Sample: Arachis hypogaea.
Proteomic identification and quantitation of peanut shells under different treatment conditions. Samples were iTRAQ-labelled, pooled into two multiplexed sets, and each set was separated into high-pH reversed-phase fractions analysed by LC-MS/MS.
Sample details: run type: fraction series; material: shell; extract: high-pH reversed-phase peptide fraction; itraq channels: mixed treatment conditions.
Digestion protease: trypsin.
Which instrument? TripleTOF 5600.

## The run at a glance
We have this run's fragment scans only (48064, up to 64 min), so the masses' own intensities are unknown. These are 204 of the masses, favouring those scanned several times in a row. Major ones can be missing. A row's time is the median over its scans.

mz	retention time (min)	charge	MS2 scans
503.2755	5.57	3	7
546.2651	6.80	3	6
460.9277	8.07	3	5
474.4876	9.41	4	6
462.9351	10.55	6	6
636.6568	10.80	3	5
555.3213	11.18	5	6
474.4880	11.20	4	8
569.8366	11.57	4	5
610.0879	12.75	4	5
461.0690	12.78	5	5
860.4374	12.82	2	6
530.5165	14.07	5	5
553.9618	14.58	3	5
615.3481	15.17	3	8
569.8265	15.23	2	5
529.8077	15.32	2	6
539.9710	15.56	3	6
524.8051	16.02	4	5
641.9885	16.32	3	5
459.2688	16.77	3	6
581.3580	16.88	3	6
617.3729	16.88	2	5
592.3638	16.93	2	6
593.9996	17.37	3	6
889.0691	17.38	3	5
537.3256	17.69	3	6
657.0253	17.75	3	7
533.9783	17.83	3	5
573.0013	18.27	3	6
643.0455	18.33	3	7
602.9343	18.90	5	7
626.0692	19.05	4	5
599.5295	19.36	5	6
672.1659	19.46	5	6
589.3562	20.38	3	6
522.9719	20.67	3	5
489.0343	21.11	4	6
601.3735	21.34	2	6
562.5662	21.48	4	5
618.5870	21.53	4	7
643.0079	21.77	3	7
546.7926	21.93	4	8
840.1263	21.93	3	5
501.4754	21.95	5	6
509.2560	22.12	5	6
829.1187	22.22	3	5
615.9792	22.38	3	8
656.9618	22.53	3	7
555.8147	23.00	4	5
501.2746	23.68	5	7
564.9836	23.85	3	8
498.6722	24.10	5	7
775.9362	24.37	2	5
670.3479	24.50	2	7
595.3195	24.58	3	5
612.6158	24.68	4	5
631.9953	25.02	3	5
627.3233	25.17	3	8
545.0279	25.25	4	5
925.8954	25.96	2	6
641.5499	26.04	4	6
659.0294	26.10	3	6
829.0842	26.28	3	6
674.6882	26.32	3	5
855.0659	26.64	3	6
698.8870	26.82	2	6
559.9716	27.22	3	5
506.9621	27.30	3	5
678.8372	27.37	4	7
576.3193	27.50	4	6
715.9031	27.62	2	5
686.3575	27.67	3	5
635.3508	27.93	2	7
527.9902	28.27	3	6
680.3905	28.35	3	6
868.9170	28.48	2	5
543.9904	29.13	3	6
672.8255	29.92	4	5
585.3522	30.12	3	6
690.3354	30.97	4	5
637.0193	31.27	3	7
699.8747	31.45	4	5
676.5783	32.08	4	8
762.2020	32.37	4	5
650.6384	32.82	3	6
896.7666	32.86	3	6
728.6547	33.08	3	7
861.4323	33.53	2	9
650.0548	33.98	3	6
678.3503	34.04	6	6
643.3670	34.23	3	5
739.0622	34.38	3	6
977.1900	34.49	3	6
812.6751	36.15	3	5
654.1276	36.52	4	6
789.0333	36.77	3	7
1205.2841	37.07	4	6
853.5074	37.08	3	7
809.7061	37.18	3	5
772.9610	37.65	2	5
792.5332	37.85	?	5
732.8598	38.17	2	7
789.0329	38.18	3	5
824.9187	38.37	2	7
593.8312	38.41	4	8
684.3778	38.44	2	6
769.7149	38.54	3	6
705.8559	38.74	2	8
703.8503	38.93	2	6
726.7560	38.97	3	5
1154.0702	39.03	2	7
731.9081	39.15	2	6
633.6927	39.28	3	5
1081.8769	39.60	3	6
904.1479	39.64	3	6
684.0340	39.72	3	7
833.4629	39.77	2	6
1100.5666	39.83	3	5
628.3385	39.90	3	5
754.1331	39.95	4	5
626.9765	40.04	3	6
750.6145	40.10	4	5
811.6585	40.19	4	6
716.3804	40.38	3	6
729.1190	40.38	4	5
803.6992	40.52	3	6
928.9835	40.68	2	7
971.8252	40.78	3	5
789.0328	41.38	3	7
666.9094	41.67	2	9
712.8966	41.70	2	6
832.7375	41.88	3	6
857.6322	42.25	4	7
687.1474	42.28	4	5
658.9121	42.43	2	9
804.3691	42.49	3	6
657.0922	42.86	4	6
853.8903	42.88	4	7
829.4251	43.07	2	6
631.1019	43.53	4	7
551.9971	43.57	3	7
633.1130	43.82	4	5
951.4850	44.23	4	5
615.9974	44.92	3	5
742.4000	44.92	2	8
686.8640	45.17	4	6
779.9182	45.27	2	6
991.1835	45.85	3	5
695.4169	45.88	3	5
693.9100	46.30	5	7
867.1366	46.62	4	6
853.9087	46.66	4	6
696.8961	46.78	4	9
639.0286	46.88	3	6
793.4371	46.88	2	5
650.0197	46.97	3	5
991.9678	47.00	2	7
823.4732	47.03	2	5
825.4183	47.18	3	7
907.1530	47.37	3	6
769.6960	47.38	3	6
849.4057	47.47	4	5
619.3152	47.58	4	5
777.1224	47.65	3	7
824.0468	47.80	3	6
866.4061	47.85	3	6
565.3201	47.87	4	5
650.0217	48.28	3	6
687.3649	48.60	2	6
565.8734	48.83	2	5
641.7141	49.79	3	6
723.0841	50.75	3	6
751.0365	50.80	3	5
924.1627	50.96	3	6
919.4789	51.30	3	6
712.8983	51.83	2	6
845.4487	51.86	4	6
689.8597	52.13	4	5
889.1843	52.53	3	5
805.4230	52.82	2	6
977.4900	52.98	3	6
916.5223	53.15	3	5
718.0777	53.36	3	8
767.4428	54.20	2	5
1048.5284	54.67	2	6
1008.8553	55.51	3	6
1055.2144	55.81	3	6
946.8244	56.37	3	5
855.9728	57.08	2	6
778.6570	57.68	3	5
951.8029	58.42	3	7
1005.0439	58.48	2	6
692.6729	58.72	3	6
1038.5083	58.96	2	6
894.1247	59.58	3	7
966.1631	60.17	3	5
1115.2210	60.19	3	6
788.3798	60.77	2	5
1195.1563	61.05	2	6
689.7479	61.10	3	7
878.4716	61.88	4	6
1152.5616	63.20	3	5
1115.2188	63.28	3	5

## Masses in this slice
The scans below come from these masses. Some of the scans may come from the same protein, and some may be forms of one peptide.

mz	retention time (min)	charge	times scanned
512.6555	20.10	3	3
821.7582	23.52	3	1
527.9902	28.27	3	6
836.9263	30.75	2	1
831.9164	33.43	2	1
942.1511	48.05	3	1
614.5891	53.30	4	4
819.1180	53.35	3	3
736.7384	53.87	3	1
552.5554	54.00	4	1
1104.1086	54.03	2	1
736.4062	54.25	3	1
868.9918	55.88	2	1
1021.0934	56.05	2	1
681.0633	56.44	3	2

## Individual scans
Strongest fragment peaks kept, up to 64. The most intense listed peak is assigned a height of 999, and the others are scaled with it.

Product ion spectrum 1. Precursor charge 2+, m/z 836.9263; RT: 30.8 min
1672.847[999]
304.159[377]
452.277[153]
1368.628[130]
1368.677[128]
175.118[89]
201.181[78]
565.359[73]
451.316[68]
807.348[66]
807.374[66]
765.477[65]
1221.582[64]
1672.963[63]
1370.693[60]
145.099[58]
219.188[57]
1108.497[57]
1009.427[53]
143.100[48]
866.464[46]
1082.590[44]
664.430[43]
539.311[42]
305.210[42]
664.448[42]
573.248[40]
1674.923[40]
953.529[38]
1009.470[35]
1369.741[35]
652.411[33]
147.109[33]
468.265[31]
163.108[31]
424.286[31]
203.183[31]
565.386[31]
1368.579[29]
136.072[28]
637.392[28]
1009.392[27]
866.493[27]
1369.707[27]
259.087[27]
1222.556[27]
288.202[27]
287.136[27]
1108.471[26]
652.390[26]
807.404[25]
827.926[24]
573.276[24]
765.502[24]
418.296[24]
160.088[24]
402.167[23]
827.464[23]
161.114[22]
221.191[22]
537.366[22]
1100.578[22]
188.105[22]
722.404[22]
Fragment ions:
* 175.12 = y1
* 304.16 = y2
* 807.37 = y7
* 1009.43 = y9
* 1108.50 = y10
* 1221.58 = y11
* 452.28 = b1
* 565.36 = b2
* 664.43 = b3
* 866.49 = b5
* 953.53 = b6
* 1100.58 = b7
* 1369.71 = b10
* 287.14 = y2-NH3
* 402.17 = y3-NH3
* 1082.59 = b7-H2O
* 424.29 = a1
* 537.37 = a2
* 827.93 = precursor-H2O++
* 1672.85 = precursor
* 305.21 = whole tag
Top candidate: [+304.2054]-FLVSDSFPGN[+0.9840]ER
Certainty: near certain
Other possibilities: none

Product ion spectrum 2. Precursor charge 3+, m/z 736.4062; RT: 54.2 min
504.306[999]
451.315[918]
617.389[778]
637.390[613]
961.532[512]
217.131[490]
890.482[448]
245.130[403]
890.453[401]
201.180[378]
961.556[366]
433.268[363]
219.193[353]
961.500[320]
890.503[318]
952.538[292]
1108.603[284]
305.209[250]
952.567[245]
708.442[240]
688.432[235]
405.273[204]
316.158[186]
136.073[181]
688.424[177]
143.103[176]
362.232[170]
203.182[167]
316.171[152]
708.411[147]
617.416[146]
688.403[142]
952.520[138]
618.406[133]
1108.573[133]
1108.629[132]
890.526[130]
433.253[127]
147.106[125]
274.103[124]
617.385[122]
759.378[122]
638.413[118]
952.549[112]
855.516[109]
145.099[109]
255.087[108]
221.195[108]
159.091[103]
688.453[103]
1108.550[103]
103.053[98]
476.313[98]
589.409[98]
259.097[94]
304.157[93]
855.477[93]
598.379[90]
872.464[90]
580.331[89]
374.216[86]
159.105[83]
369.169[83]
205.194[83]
Fragment ions:
* 451.32 = y1
* 637.39 = y2
* 952.55 = y5
* 362.23 = b1
* 433.27 = b2
* 504.31 = b3
* 617.39 = b4
* 688.43 = b5
* 890.48 = b7
* 961.53 = b8
* 872.46 = b7-H2O
* 405.27 = a2
* 476.31 = a3
* 217.13 = internal FP-CO
* 245.13 = internal FP
* 274.10 = internal ASD
* 159.09 = imm(W)
* 305.21 = whole tag
Top candidate: [+304.2054]-GAALASDAFFPFAWK[+304.2054]
Certainty: near certain
Other possibilities: none

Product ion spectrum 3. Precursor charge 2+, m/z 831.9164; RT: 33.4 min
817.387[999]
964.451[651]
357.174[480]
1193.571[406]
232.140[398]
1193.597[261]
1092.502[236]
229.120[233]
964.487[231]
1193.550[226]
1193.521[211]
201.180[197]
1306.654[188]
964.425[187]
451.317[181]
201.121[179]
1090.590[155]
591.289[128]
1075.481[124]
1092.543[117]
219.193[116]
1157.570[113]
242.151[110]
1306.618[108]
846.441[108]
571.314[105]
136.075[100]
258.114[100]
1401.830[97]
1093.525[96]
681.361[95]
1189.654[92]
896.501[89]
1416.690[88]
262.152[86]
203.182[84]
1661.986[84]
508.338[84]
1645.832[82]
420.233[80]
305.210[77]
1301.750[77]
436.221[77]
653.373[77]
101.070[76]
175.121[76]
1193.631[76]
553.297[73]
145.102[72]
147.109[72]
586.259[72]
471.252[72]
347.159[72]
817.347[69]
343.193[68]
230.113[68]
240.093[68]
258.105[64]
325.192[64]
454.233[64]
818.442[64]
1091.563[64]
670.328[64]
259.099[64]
Fragment ions:
* 175.12 = y1
* 232.14 = y2
* 591.29 = y5
* 817.39 = y7
* 964.45 = y8
* 1092.50 = y9
* 1193.57 = y10
* 1306.65 = y11
* 229.12 = b2
* 357.17 = b3
* 571.31 = b5
* 846.44 = b7
* 1075.48 = y9-NH3
* 1416.69 = y12-H2O
* 553.30 = b5-H2O
* 681.36 = b6-H2O
* 201.12 = a2
* 818.44 = a7
* 230.11 = internal TQ
* 242.15 = internal QL
* 586.26 = internal PEMLD
* 101.07 = imm(Q)
Top candidate: VEQLTQFPEMLDGR
Certainty: near certain
Other possibilities: none

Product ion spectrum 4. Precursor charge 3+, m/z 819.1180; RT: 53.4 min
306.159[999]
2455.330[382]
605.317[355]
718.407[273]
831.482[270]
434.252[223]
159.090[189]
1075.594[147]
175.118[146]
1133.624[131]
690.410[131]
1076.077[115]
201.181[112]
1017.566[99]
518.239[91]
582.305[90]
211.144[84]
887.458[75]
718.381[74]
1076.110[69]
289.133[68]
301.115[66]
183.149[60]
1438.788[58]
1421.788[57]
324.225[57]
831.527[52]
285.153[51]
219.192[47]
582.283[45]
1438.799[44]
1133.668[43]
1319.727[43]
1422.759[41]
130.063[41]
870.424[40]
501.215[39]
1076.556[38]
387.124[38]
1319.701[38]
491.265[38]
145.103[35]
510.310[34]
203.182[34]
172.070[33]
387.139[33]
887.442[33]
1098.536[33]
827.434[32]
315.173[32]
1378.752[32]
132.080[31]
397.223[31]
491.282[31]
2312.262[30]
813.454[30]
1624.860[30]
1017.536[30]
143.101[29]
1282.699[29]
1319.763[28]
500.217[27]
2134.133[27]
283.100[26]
Fragment ions:
* 175.12 = y1
* 306.16 = y2
* 518.24 = y4
* 887.46 = y7
* 1438.79 = y12
* 1624.86 = y13
* 434.25 = b1
* 491.28 = b2
* 605.32 = b3
* 718.41 = b4
* 831.48 = b5
* 1017.57 = b6
* 1075.59 = b16++
* 289.13 = y2-NH3
* 501.22 = y4-NH3
* 870.42 = y7-NH3
* 1098.54 = y9-NH3
* 690.41 = a4
* 813.45 = precursor-NH3+++
* 2455.33 = precursor
* 172.07 = internal GN
* 183.15 = internal PL-CO
* 211.14 = internal PL
* 285.15 = internal GNL
* 324.23 = internal PLL
* 397.22 = internal IWP
* 510.31 = internal LIWP
* 159.09 = imm(W)
Top candidate: [+304.2054]-EGNLIWPLLLDNVRPDMR
Certainty: near certain
Other possibilities: none

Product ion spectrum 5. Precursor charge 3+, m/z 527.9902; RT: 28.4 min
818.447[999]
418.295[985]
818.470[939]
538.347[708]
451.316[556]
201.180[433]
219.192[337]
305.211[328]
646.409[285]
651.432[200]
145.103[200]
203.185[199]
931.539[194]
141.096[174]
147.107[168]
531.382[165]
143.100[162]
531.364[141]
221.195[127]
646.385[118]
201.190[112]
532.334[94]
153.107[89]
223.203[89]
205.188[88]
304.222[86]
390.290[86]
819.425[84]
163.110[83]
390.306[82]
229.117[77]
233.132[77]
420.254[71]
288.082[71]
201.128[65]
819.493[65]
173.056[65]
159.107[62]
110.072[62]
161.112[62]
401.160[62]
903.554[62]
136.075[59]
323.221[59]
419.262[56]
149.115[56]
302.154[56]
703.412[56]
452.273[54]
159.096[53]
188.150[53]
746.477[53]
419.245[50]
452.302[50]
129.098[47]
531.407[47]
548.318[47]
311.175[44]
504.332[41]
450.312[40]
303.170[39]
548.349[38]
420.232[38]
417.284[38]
Fragment ions:
* 451.32 = y1
* 538.35 = y2
* 651.43 = y3
* 418.30 = b1
* 531.38 = b2
* 646.41 = b3
* 818.45 = b5
* 931.54 = b6
* 390.31 = a1
* 173.06 = internal DG
* 229.12 = internal ID
* 288.08 = internal DGD
* 305.21 = whole tag
Top candidate: [+304.2054]-IIDGDILSK[+304.2054]
Certainty: near certain
Other possibilities: none

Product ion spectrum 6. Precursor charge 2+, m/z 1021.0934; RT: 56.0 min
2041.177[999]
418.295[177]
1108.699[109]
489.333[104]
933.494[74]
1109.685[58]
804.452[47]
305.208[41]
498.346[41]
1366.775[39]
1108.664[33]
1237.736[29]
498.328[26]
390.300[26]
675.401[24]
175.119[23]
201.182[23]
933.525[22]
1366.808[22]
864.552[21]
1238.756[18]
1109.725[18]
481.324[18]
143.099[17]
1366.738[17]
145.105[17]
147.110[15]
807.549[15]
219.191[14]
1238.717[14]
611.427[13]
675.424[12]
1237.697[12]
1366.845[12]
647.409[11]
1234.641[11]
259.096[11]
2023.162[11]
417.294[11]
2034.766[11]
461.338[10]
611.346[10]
Fragment ions:
* 175.12 = y1
* 498.35 = y4
* 611.43 = y5
* 807.55 = y7
* 864.55 = y8
* 1108.70 = y10
* 1237.74 = y11
* 1366.78 = y12
* 418.30 = b1
* 489.33 = b2
* 675.42 = b3
* 804.45 = b4
* 933.49 = b5
* 1234.64 = b8
* 390.30 = a1
* 461.34 = a2
* 647.41 = a3
* 2041.18 = precursor
Top candidate: [+304.2054]-IAWEEPFGPVLPLIR
Certainty: near certain
Other possibilities: none

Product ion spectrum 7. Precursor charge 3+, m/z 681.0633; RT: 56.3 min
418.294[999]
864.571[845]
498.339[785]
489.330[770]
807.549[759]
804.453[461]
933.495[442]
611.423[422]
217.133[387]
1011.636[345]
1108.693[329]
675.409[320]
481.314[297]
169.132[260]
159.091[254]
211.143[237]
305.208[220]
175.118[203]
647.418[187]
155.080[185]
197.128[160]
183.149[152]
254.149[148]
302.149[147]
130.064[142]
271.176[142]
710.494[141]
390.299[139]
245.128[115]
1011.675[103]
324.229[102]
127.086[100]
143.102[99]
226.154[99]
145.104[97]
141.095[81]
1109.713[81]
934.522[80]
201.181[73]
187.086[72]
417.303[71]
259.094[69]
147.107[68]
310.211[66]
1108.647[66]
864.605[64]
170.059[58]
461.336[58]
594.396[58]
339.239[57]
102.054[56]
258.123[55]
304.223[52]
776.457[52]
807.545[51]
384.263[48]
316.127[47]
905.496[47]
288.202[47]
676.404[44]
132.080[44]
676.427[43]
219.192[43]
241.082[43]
The same neutral mass as scan 6, at another charge and at about the same time. Shared peaks include scan 6's b4, b5, y1, y4, y5, y7, y8 and y10.
Fragment ions:
* 175.12 = y1
* 288.20 = y2
* 498.34 = y4
* 611.42 = y5
* 710.49 = y6
* 807.55 = y7
* 864.57 = y8
* 1011.64 = y9
* 1108.69 = y10
* 418.29 = b1
* 489.33 = b2
* 675.41 = b3
* 804.45 = b4
* 933.50 = b5
* 271.18 = y2-NH3
* 384.26 = y3-NH3
* 481.31 = y4-NH3
* 594.40 = y5-NH3
* 390.30 = a1
* 461.34 = a2
* 647.42 = a3
* 776.46 = a4
* 905.50 = a5
* 127.09 = internal GP-CO
* 155.08 = internal GP
* 169.13 = internal PV-CO
* 183.15 = internal LP-CO
* 197.13 = internal PV
* 211.14 = internal LP
* 217.13 = internal PF-CO
* 241.08 = internal EE-H2O
* 245.13 = internal PF
* 254.15 = internal GPV
* 258.12 = internal AW
* 259.09 = internal EE
* 302.15 = internal PFG
* 310.21 = internal PVL
* 316.13 = internal WE
* 324.23 = internal LPL
* 102.05 = imm(E)
* 159.09 = imm(W)
Top candidate: [+304.2054]-IAWEEPFGPVLPLIR
Certainty: near certain
Other possibilities: none

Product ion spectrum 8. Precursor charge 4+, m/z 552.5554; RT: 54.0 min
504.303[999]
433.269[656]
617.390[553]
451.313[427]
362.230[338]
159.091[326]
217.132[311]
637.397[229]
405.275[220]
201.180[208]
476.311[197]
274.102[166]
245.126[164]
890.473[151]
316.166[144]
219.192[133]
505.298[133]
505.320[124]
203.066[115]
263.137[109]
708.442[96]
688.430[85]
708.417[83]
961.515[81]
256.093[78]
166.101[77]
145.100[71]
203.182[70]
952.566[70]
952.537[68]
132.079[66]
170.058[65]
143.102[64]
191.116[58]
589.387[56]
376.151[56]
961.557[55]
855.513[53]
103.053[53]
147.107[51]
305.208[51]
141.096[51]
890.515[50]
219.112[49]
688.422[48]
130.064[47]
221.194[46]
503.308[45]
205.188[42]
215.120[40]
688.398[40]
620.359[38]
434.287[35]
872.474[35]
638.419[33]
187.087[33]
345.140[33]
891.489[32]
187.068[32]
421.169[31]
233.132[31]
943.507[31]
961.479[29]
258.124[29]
Same neutral mass as scan 2, at another charge and at about the same time. Recurring here: scan 2's b3, b4, b5, b7, b8, y1, y2 and y5.
Fragment ions:
* 451.31 = y1
* 637.40 = y2
* 708.44 = y3
* 855.51 = y4
* 952.57 = y5
* 362.23 = b1
* 433.27 = b2
* 504.30 = b3
* 617.39 = b4
* 688.43 = b5
* 890.47 = b7
* 961.52 = b8
* 434.29 = y1-NH3
* 620.36 = y2-NH3
* 872.47 = b7-H2O
* 943.51 = b8-H2O
* 405.28 = a2
* 476.31 = a3
* 191.12 = internal AF-CO
* 203.07 = internal SD
* 217.13 = internal FP-CO
* 219.11 = internal AF
* 245.13 = internal FP
* 256.09 = internal ASD-H2O
* 258.12 = internal AW
* 274.10 = internal ASD
* 316.17 = internal PFA
* 345.14 = internal ASDA
* 421.17 = internal SDAF
* 159.09 = imm(W)
Top candidate: [+304.2054]-GAALASDAFFPFAWK[+304.2054]
Certainty: near certain
Other possibilities: none

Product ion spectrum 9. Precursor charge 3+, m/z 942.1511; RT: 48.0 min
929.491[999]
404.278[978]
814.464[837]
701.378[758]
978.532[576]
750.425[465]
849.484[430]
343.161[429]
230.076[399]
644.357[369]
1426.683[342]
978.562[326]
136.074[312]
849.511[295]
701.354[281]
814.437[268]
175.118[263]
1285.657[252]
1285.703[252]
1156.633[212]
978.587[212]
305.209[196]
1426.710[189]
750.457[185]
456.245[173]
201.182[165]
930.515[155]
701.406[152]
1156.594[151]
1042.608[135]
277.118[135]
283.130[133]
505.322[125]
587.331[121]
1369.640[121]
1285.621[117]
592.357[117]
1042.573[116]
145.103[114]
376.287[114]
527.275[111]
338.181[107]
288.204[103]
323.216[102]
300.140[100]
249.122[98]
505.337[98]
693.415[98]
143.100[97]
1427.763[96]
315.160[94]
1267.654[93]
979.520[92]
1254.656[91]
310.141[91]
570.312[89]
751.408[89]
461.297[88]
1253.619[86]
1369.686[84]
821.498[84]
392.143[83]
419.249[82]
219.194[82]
Fragment ions:
* 175.12 = y1
* 288.20 = y2
* 419.25 = y3
* 587.33 = y5
* 644.36 = y6
* 701.38 = y7
* 814.46 = y8
* 929.49 = y9
* 1042.57 = y10
* 1156.63 = y11
* 1285.66 = y12
* 404.28 = b1
* 505.32 = b2
* 592.36 = b3
* 693.42 = b4
* 750.43 = b5
* 849.51 = b6
* 978.53 = b7
* 1254.66 = b9
* 1369.69 = b10
* 1426.71 = b11
* 570.31 = y5-NH3
* 456.25 = y9-H2O++
* 1267.65 = y12-H2O
* 376.29 = a1
* 277.12 = internal EF
* 300.14 = internal PAM
* 343.16 = internal NID
Top candidate: [+304.2054]-VTSTGVEFEDGIENIDIGGPAMIR
Certainty: near certain
Other possibilities: none

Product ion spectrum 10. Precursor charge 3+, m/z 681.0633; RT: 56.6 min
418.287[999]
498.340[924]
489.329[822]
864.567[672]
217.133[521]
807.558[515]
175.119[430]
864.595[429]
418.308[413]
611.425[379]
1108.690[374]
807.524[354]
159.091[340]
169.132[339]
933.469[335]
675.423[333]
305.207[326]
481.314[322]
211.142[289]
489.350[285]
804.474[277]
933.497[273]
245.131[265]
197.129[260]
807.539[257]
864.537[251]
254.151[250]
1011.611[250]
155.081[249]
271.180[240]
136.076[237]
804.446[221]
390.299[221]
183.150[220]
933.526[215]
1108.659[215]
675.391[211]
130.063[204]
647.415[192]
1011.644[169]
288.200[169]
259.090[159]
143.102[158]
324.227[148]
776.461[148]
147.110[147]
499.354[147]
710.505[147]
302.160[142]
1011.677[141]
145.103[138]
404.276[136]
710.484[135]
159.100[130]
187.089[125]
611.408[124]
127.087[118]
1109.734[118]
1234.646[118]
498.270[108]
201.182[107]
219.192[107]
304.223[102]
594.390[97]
Same precursor as scan 7 and at about the same time. Recurring here: that scan's y2, y4, y5, y6, y7, y8, y9 and y10.
Fragment ions:
* 175.12 = y1
* 288.20 = y2
* 498.34 = y4
* 611.43 = y5
* 710.48 = y6
* 807.54 = y7
* 404.28 = y7++
* 864.57 = y8
* 1011.64 = y9
* 1108.69 = y10
* 489.33 = b2
* 675.42 = b3
* 804.45 = b4
* 933.50 = b5
* 1234.65 = b8
* 271.18 = y2-NH3
* 481.31 = y4-NH3
* 594.39 = y5-NH3
* 390.30 = a1
* 647.42 = a3
* 776.46 = a4
* 675.39 = precursor-NH3+++
* 127.09 = internal GP-CO
* 155.08 = internal GP
* 169.13 = internal PV-CO
* 183.15 = internal LP-CO
* 197.13 = internal PV
* 211.14 = internal LP
* 217.13 = internal PF-CO
* 245.13 = internal PF
* 254.15 = internal GPV
* 259.09 = internal EE
* 324.23 = internal LPL
* 498.27 = internal PFGPV
* 159.09 = imm(W)
Top candidate: [+304.2054]-IAWEEPFGPVLPLIR
Certainty: near certain
Other possibilities: none

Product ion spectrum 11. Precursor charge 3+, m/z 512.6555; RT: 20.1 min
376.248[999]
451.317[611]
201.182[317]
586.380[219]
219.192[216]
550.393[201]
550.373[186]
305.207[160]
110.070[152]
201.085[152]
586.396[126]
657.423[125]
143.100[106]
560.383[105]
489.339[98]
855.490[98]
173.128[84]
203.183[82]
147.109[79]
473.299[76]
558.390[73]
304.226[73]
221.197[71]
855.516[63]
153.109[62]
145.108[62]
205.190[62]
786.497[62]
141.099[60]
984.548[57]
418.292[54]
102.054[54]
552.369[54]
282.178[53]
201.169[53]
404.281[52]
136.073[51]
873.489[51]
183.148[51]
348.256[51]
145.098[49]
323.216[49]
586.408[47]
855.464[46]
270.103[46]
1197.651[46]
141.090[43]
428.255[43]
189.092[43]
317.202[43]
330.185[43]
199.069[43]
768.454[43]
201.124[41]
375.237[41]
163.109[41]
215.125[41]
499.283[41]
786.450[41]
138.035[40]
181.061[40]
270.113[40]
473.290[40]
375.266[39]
Fragment ions:
* 451.32 = y1
* 550.39 = y2
* 376.25 = b1
* 473.30 = b2
* 586.38 = b3
* 657.42 = b4
* 873.49 = b6
* 768.45 = b5-H2O
* 855.49 = b6-H2O
* 348.26 = a1
* 558.39 = a3
* 282.18 = internal PIA
* 102.05 = imm(E)
Top candidate: [+304.2054]-APIAESLVK[+304.2054]
Certainty: near certain
Other possibilities: none

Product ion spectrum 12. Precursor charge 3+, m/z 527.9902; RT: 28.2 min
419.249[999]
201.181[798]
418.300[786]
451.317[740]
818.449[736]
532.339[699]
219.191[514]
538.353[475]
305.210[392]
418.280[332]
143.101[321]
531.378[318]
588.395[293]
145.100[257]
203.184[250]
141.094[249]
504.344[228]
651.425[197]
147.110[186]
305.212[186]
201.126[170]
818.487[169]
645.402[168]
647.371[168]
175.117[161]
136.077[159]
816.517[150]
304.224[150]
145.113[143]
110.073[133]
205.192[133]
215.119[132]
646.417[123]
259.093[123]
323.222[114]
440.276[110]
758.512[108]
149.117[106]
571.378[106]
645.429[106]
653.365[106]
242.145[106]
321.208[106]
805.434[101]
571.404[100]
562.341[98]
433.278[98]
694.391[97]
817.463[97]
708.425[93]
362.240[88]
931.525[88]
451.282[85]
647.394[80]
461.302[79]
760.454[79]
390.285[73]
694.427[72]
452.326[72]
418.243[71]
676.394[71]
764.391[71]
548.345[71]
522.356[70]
Fragment ions:
* 451.32 = y1
* 538.35 = y2
* 653.37 = y3
* 418.30 = b1
* 531.38 = b2
* 588.40 = b3
* 816.52 = b5
* 305.21 = whole tag
Top candidate: [+304.2054]-IIGIDIDSK[+304.2054]
Certainty: toss-up
Other possibilities: [+304.2054]-IIDGDILSK[+304.2054] (long shot)
More than one sequence is compatible with the scan.

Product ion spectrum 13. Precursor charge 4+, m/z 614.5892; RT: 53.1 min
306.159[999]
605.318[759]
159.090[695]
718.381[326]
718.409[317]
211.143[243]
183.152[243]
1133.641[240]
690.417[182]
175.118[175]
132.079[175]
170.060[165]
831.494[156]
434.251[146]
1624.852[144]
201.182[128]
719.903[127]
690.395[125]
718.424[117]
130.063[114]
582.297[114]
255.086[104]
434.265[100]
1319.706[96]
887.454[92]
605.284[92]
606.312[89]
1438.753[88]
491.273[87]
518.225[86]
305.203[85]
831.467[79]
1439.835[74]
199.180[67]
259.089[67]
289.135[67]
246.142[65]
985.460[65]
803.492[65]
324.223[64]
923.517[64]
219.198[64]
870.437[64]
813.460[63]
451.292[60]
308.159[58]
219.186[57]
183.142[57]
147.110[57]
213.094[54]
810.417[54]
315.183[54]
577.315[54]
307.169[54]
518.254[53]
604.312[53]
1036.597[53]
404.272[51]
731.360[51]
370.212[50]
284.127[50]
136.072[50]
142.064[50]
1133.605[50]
Same neutral mass as scan 4, in a different charge state and at about the same time. Recurring here: that scan's b2, b3, b4, b5, y1, y2, y7 and y13.
Fragment ions:
* 175.12 = y1
* 306.16 = y2
* 887.45 = y7
* 719.90 = y12++
* 1624.85 = y13
* 434.25 = b1
* 491.27 = b2
* 605.32 = b3
* 718.41 = b4
* 831.49 = b5
* 289.14 = y2-NH3
* 870.44 = y7-NH3
* 985.46 = y8-NH3
* 606.31 = y10-NH3++
* 577.32 = a3
* 803.49 = a5
* 211.14 = internal PL
* 159.09 = imm(W)
Top candidate: [+304.2054]-EGNLIWPLLLDNVRPDMR
Certainty: near certain
Other possibilities: none

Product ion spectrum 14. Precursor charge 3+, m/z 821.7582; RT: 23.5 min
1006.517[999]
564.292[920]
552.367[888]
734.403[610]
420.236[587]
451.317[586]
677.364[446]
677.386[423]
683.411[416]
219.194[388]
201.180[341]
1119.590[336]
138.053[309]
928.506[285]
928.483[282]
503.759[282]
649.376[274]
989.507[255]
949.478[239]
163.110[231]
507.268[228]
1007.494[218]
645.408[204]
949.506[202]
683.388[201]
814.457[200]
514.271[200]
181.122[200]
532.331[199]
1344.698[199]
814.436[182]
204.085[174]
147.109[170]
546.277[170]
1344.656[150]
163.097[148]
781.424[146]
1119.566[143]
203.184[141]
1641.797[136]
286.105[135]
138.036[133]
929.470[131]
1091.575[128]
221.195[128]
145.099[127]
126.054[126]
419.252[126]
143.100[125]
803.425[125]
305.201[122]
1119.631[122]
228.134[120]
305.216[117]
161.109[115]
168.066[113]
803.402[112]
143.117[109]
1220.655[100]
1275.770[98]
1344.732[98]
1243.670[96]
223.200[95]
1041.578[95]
Fragment ions:
* 451.32 = y1
* 552.37 = y2
* 683.41 = y3
* 814.46 = y4
* 928.48 = y5
* 1041.58 = y6
* 1344.70 = y9
* 420.24 = b1
* 507.27 = b2
* 564.29 = b3
* 677.39 = b4
* 734.40 = b5
* 949.48 = b7
* 1006.52 = b8
* 1119.59 = b9
* 1220.66 = b10
* 546.28 = b3-H2O
* 803.43 = b6-H2O
* 228.13 = internal IN
* 305.22 = whole tag
Top candidate: [+304.2054]-DSGIGSQGITN[+0.9840]SINMMTK[+304.2054]
Certainty: likely
Other possibilities: [+304.2054]-DSGIGSQGITNSINMMTK[+304.2054] as its M+1 isotope (long shot); [+304.2054]-DSGIGSQGITNSIN[+0.9840]MMTK[+304.2054] (long shot)

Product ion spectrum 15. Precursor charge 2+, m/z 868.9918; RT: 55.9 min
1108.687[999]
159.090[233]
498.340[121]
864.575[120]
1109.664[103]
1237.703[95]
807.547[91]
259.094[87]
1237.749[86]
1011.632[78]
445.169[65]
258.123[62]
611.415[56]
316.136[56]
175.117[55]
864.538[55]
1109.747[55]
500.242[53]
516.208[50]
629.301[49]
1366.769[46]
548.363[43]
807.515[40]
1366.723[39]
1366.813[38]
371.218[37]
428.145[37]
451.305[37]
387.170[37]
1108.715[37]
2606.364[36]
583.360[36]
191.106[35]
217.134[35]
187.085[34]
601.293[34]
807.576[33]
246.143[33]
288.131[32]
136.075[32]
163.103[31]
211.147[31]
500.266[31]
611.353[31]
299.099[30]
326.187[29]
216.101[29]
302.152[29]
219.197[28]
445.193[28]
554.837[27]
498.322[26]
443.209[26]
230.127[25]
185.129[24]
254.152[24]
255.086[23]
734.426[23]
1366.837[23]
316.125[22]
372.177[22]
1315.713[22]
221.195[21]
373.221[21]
Against scan 7, the neutral mass is about 304.20 Da lighter. Recurring here: scan 7's y1, y4, y5, y7, y8, y9 and y10. Shifted by that mass: scan 7's b2 to 185.13, b4 to 500.24, b5 to 629.30.
Fragment ions:
* 175.12 = y1
* 498.34 = y4
* 611.42 = y5
* 807.55 = y7
* 864.58 = y8
* 1011.63 = y9
* 1108.69 = y10
* 554.84 = y10++
* 1237.75 = y11
* 1366.77 = y12
* 185.13 = b2
* 500.24 = b4
* 629.30 = b5
* 601.29 = a5
* 230.13 = internal AW-CO
* 258.12 = internal AW
* 259.09 = internal EE
* 302.15 = internal PFG
* 445.17 = internal WEE
* 516.21 = internal AWEE
* 611.35 = internal PFGPVL
* 159.09 = imm(W)
Top candidate: IAWEEPFGPVLPLIR
Certainty: near certain
Other possibilities: none

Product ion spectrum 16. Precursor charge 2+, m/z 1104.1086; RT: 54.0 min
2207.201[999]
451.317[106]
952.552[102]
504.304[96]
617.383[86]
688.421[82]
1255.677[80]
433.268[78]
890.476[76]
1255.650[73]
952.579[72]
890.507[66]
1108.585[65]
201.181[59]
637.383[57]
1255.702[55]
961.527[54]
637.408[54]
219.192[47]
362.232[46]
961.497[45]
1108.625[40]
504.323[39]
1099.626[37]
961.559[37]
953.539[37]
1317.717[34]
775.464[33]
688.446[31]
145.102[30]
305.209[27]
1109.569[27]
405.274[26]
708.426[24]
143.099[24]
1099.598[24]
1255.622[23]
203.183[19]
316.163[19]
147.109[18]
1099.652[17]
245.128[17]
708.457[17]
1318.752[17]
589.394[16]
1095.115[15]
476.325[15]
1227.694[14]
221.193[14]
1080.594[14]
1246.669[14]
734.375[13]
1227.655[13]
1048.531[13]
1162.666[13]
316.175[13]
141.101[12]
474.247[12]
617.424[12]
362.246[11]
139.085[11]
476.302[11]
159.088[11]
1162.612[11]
The same neutral mass as scan 2, in a different charge state and at about the same time. The peaks in common include scan 2's b2, b3, b4, b5, b7, b8, y1 and y5.
Fragment ions:
* 451.32 = y1
* 637.41 = y2
* 708.43 = y3
* 952.55 = y5
* 1099.63 = y6
* 1246.67 = y7
* 1317.72 = y8
* 362.23 = b1
* 433.27 = b2
* 504.30 = b3
* 617.38 = b4
* 688.42 = b5
* 775.46 = b6
* 890.48 = b7
* 961.53 = b8
* 1108.59 = b9
* 1255.65 = b10
* 405.27 = a2
* 476.30 = a3
* 589.39 = a4
* 1080.59 = a9
* 1227.66 = a10
* 1095.12 = precursor-H2O++
* 2207.20 = precursor
* 316.16 = internal PFA
* 159.09 = imm(W)
* 305.21 = whole tag
Top candidate: [+304.2054]-GAALASDAFFPFAWK[+304.2054]
Certainty: near certain
Other possibilities: none

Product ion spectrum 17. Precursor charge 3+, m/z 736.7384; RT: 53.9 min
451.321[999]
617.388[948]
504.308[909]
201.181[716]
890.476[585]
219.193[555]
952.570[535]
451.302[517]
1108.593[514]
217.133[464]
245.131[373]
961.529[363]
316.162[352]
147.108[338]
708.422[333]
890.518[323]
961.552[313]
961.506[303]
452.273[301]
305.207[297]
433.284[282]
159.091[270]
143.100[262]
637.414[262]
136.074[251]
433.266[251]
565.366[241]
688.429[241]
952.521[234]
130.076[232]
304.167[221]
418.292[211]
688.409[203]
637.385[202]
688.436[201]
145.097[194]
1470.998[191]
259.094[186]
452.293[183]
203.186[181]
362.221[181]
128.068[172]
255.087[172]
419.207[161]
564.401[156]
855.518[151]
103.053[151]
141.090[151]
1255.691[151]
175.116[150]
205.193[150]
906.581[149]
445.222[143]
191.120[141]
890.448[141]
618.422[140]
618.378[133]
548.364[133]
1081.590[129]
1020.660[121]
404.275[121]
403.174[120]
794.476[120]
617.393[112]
Fragment ions:
* 451.32 = y1
* 637.39 = y2
* 708.42 = y3
* 855.52 = y4
* 952.57 = y5
* 433.27 = b2
* 504.31 = b3
* 617.39 = b4
* 688.43 = b5
* 890.48 = b7
* 961.53 = b8
* 1108.59 = b9
* 159.09 = imm(W)
Top candidate: [+304.2054]-GAALASDAFFPFAWK[+304.2054] as its M+1 isotope
Certainty: near certain
Other possibilities: none

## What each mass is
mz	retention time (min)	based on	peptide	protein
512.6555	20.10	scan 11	[+304.2054]-APIAESLVK[+304.2054]	NADP-dependent glyceraldehyde-3-phosphate dehydrogenase (A0A445ENB5)
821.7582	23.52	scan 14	[+304.2054]-DSGIGSQGITN[+0.9840]SINMMTK[+304.2054] (modification uncertain)	NADP-dependent glyceraldehyde-3-phosphate dehydrogenase (A0A445ENB5)
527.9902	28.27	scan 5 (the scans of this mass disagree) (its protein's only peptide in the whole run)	[+304.2054]-IIDGDILSK[+304.2054]	PI31 proteasome regulator N-terminal domain-containing protein (A0A445D833) (rests on one peptide)
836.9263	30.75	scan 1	[+304.2054]-FLVSDSFPGN[+0.9840]ER	NADP-dependent glyceraldehyde-3-phosphate dehydrogenase (A0A445ENB5)
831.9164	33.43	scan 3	VEQLTQFPEMLDGR	MGS-like domain-containing protein (A0A444XA98)
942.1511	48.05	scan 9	[+304.2054]-VTSTGVEFEDGIENIDIGGPAMIR	MGS-like domain-containing protein (A0A444XA98)
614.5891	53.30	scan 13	[+304.2054]-EGNLIWPLLLDNVRPDMR	NADP-dependent glyceraldehyde-3-phosphate dehydrogenase (A0A445ENB5)
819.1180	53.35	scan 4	[+304.2054]-EGNLIWPLLLDNVRPDMR	NADP-dependent glyceraldehyde-3-phosphate dehydrogenase (A0A445ENB5)
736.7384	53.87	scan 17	[+304.2054]-GAALASDAFFPFAWK[+304.2054] as its M+1 isotope	MGS-like domain-containing protein (A0A444XA98)
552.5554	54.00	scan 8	[+304.2054]-GAALASDAFFPFAWK[+304.2054]	MGS-like domain-containing protein (A0A444XA98)
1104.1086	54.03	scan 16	[+304.2054]-GAALASDAFFPFAWK[+304.2054]	MGS-like domain-containing protein (A0A444XA98)
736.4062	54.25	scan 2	[+304.2054]-GAALASDAFFPFAWK[+304.2054]	MGS-like domain-containing protein (A0A444XA98)
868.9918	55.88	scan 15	IAWEEPFGPVLPLIR	NADP-dependent glyceraldehyde-3-phosphate dehydrogenase (A0A445ENB5)
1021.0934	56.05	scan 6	[+304.2054]-IAWEEPFGPVLPLIR	NADP-dependent glyceraldehyde-3-phosphate dehydrogenase (A0A445ENB5)
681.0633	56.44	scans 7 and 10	[+304.2054]-IAWEEPFGPVLPLIR	NADP-dependent glyceraldehyde-3-phosphate dehydrogenase (A0A445ENB5)

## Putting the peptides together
- Scans 1, 4, 6, 7, 10, 11, 13, 14 and 15: 5 peptides of NADP-dependent glyceraldehyde-3-phosphate dehydrogenase (Ahy_A01g001353, A0A445ENB5). These scans cover residues 93-101, 137-148, 369-401 and 463-480 of its 496 residues.
- Scans 2, 3, 8, 9, 16 and 17: 3 peptides of MGS-like domain-containing protein (Ahy_B10g106236, A0A444XA98). These scans cover residues 129-142, 189-212 and 544-558 of its 605 residues.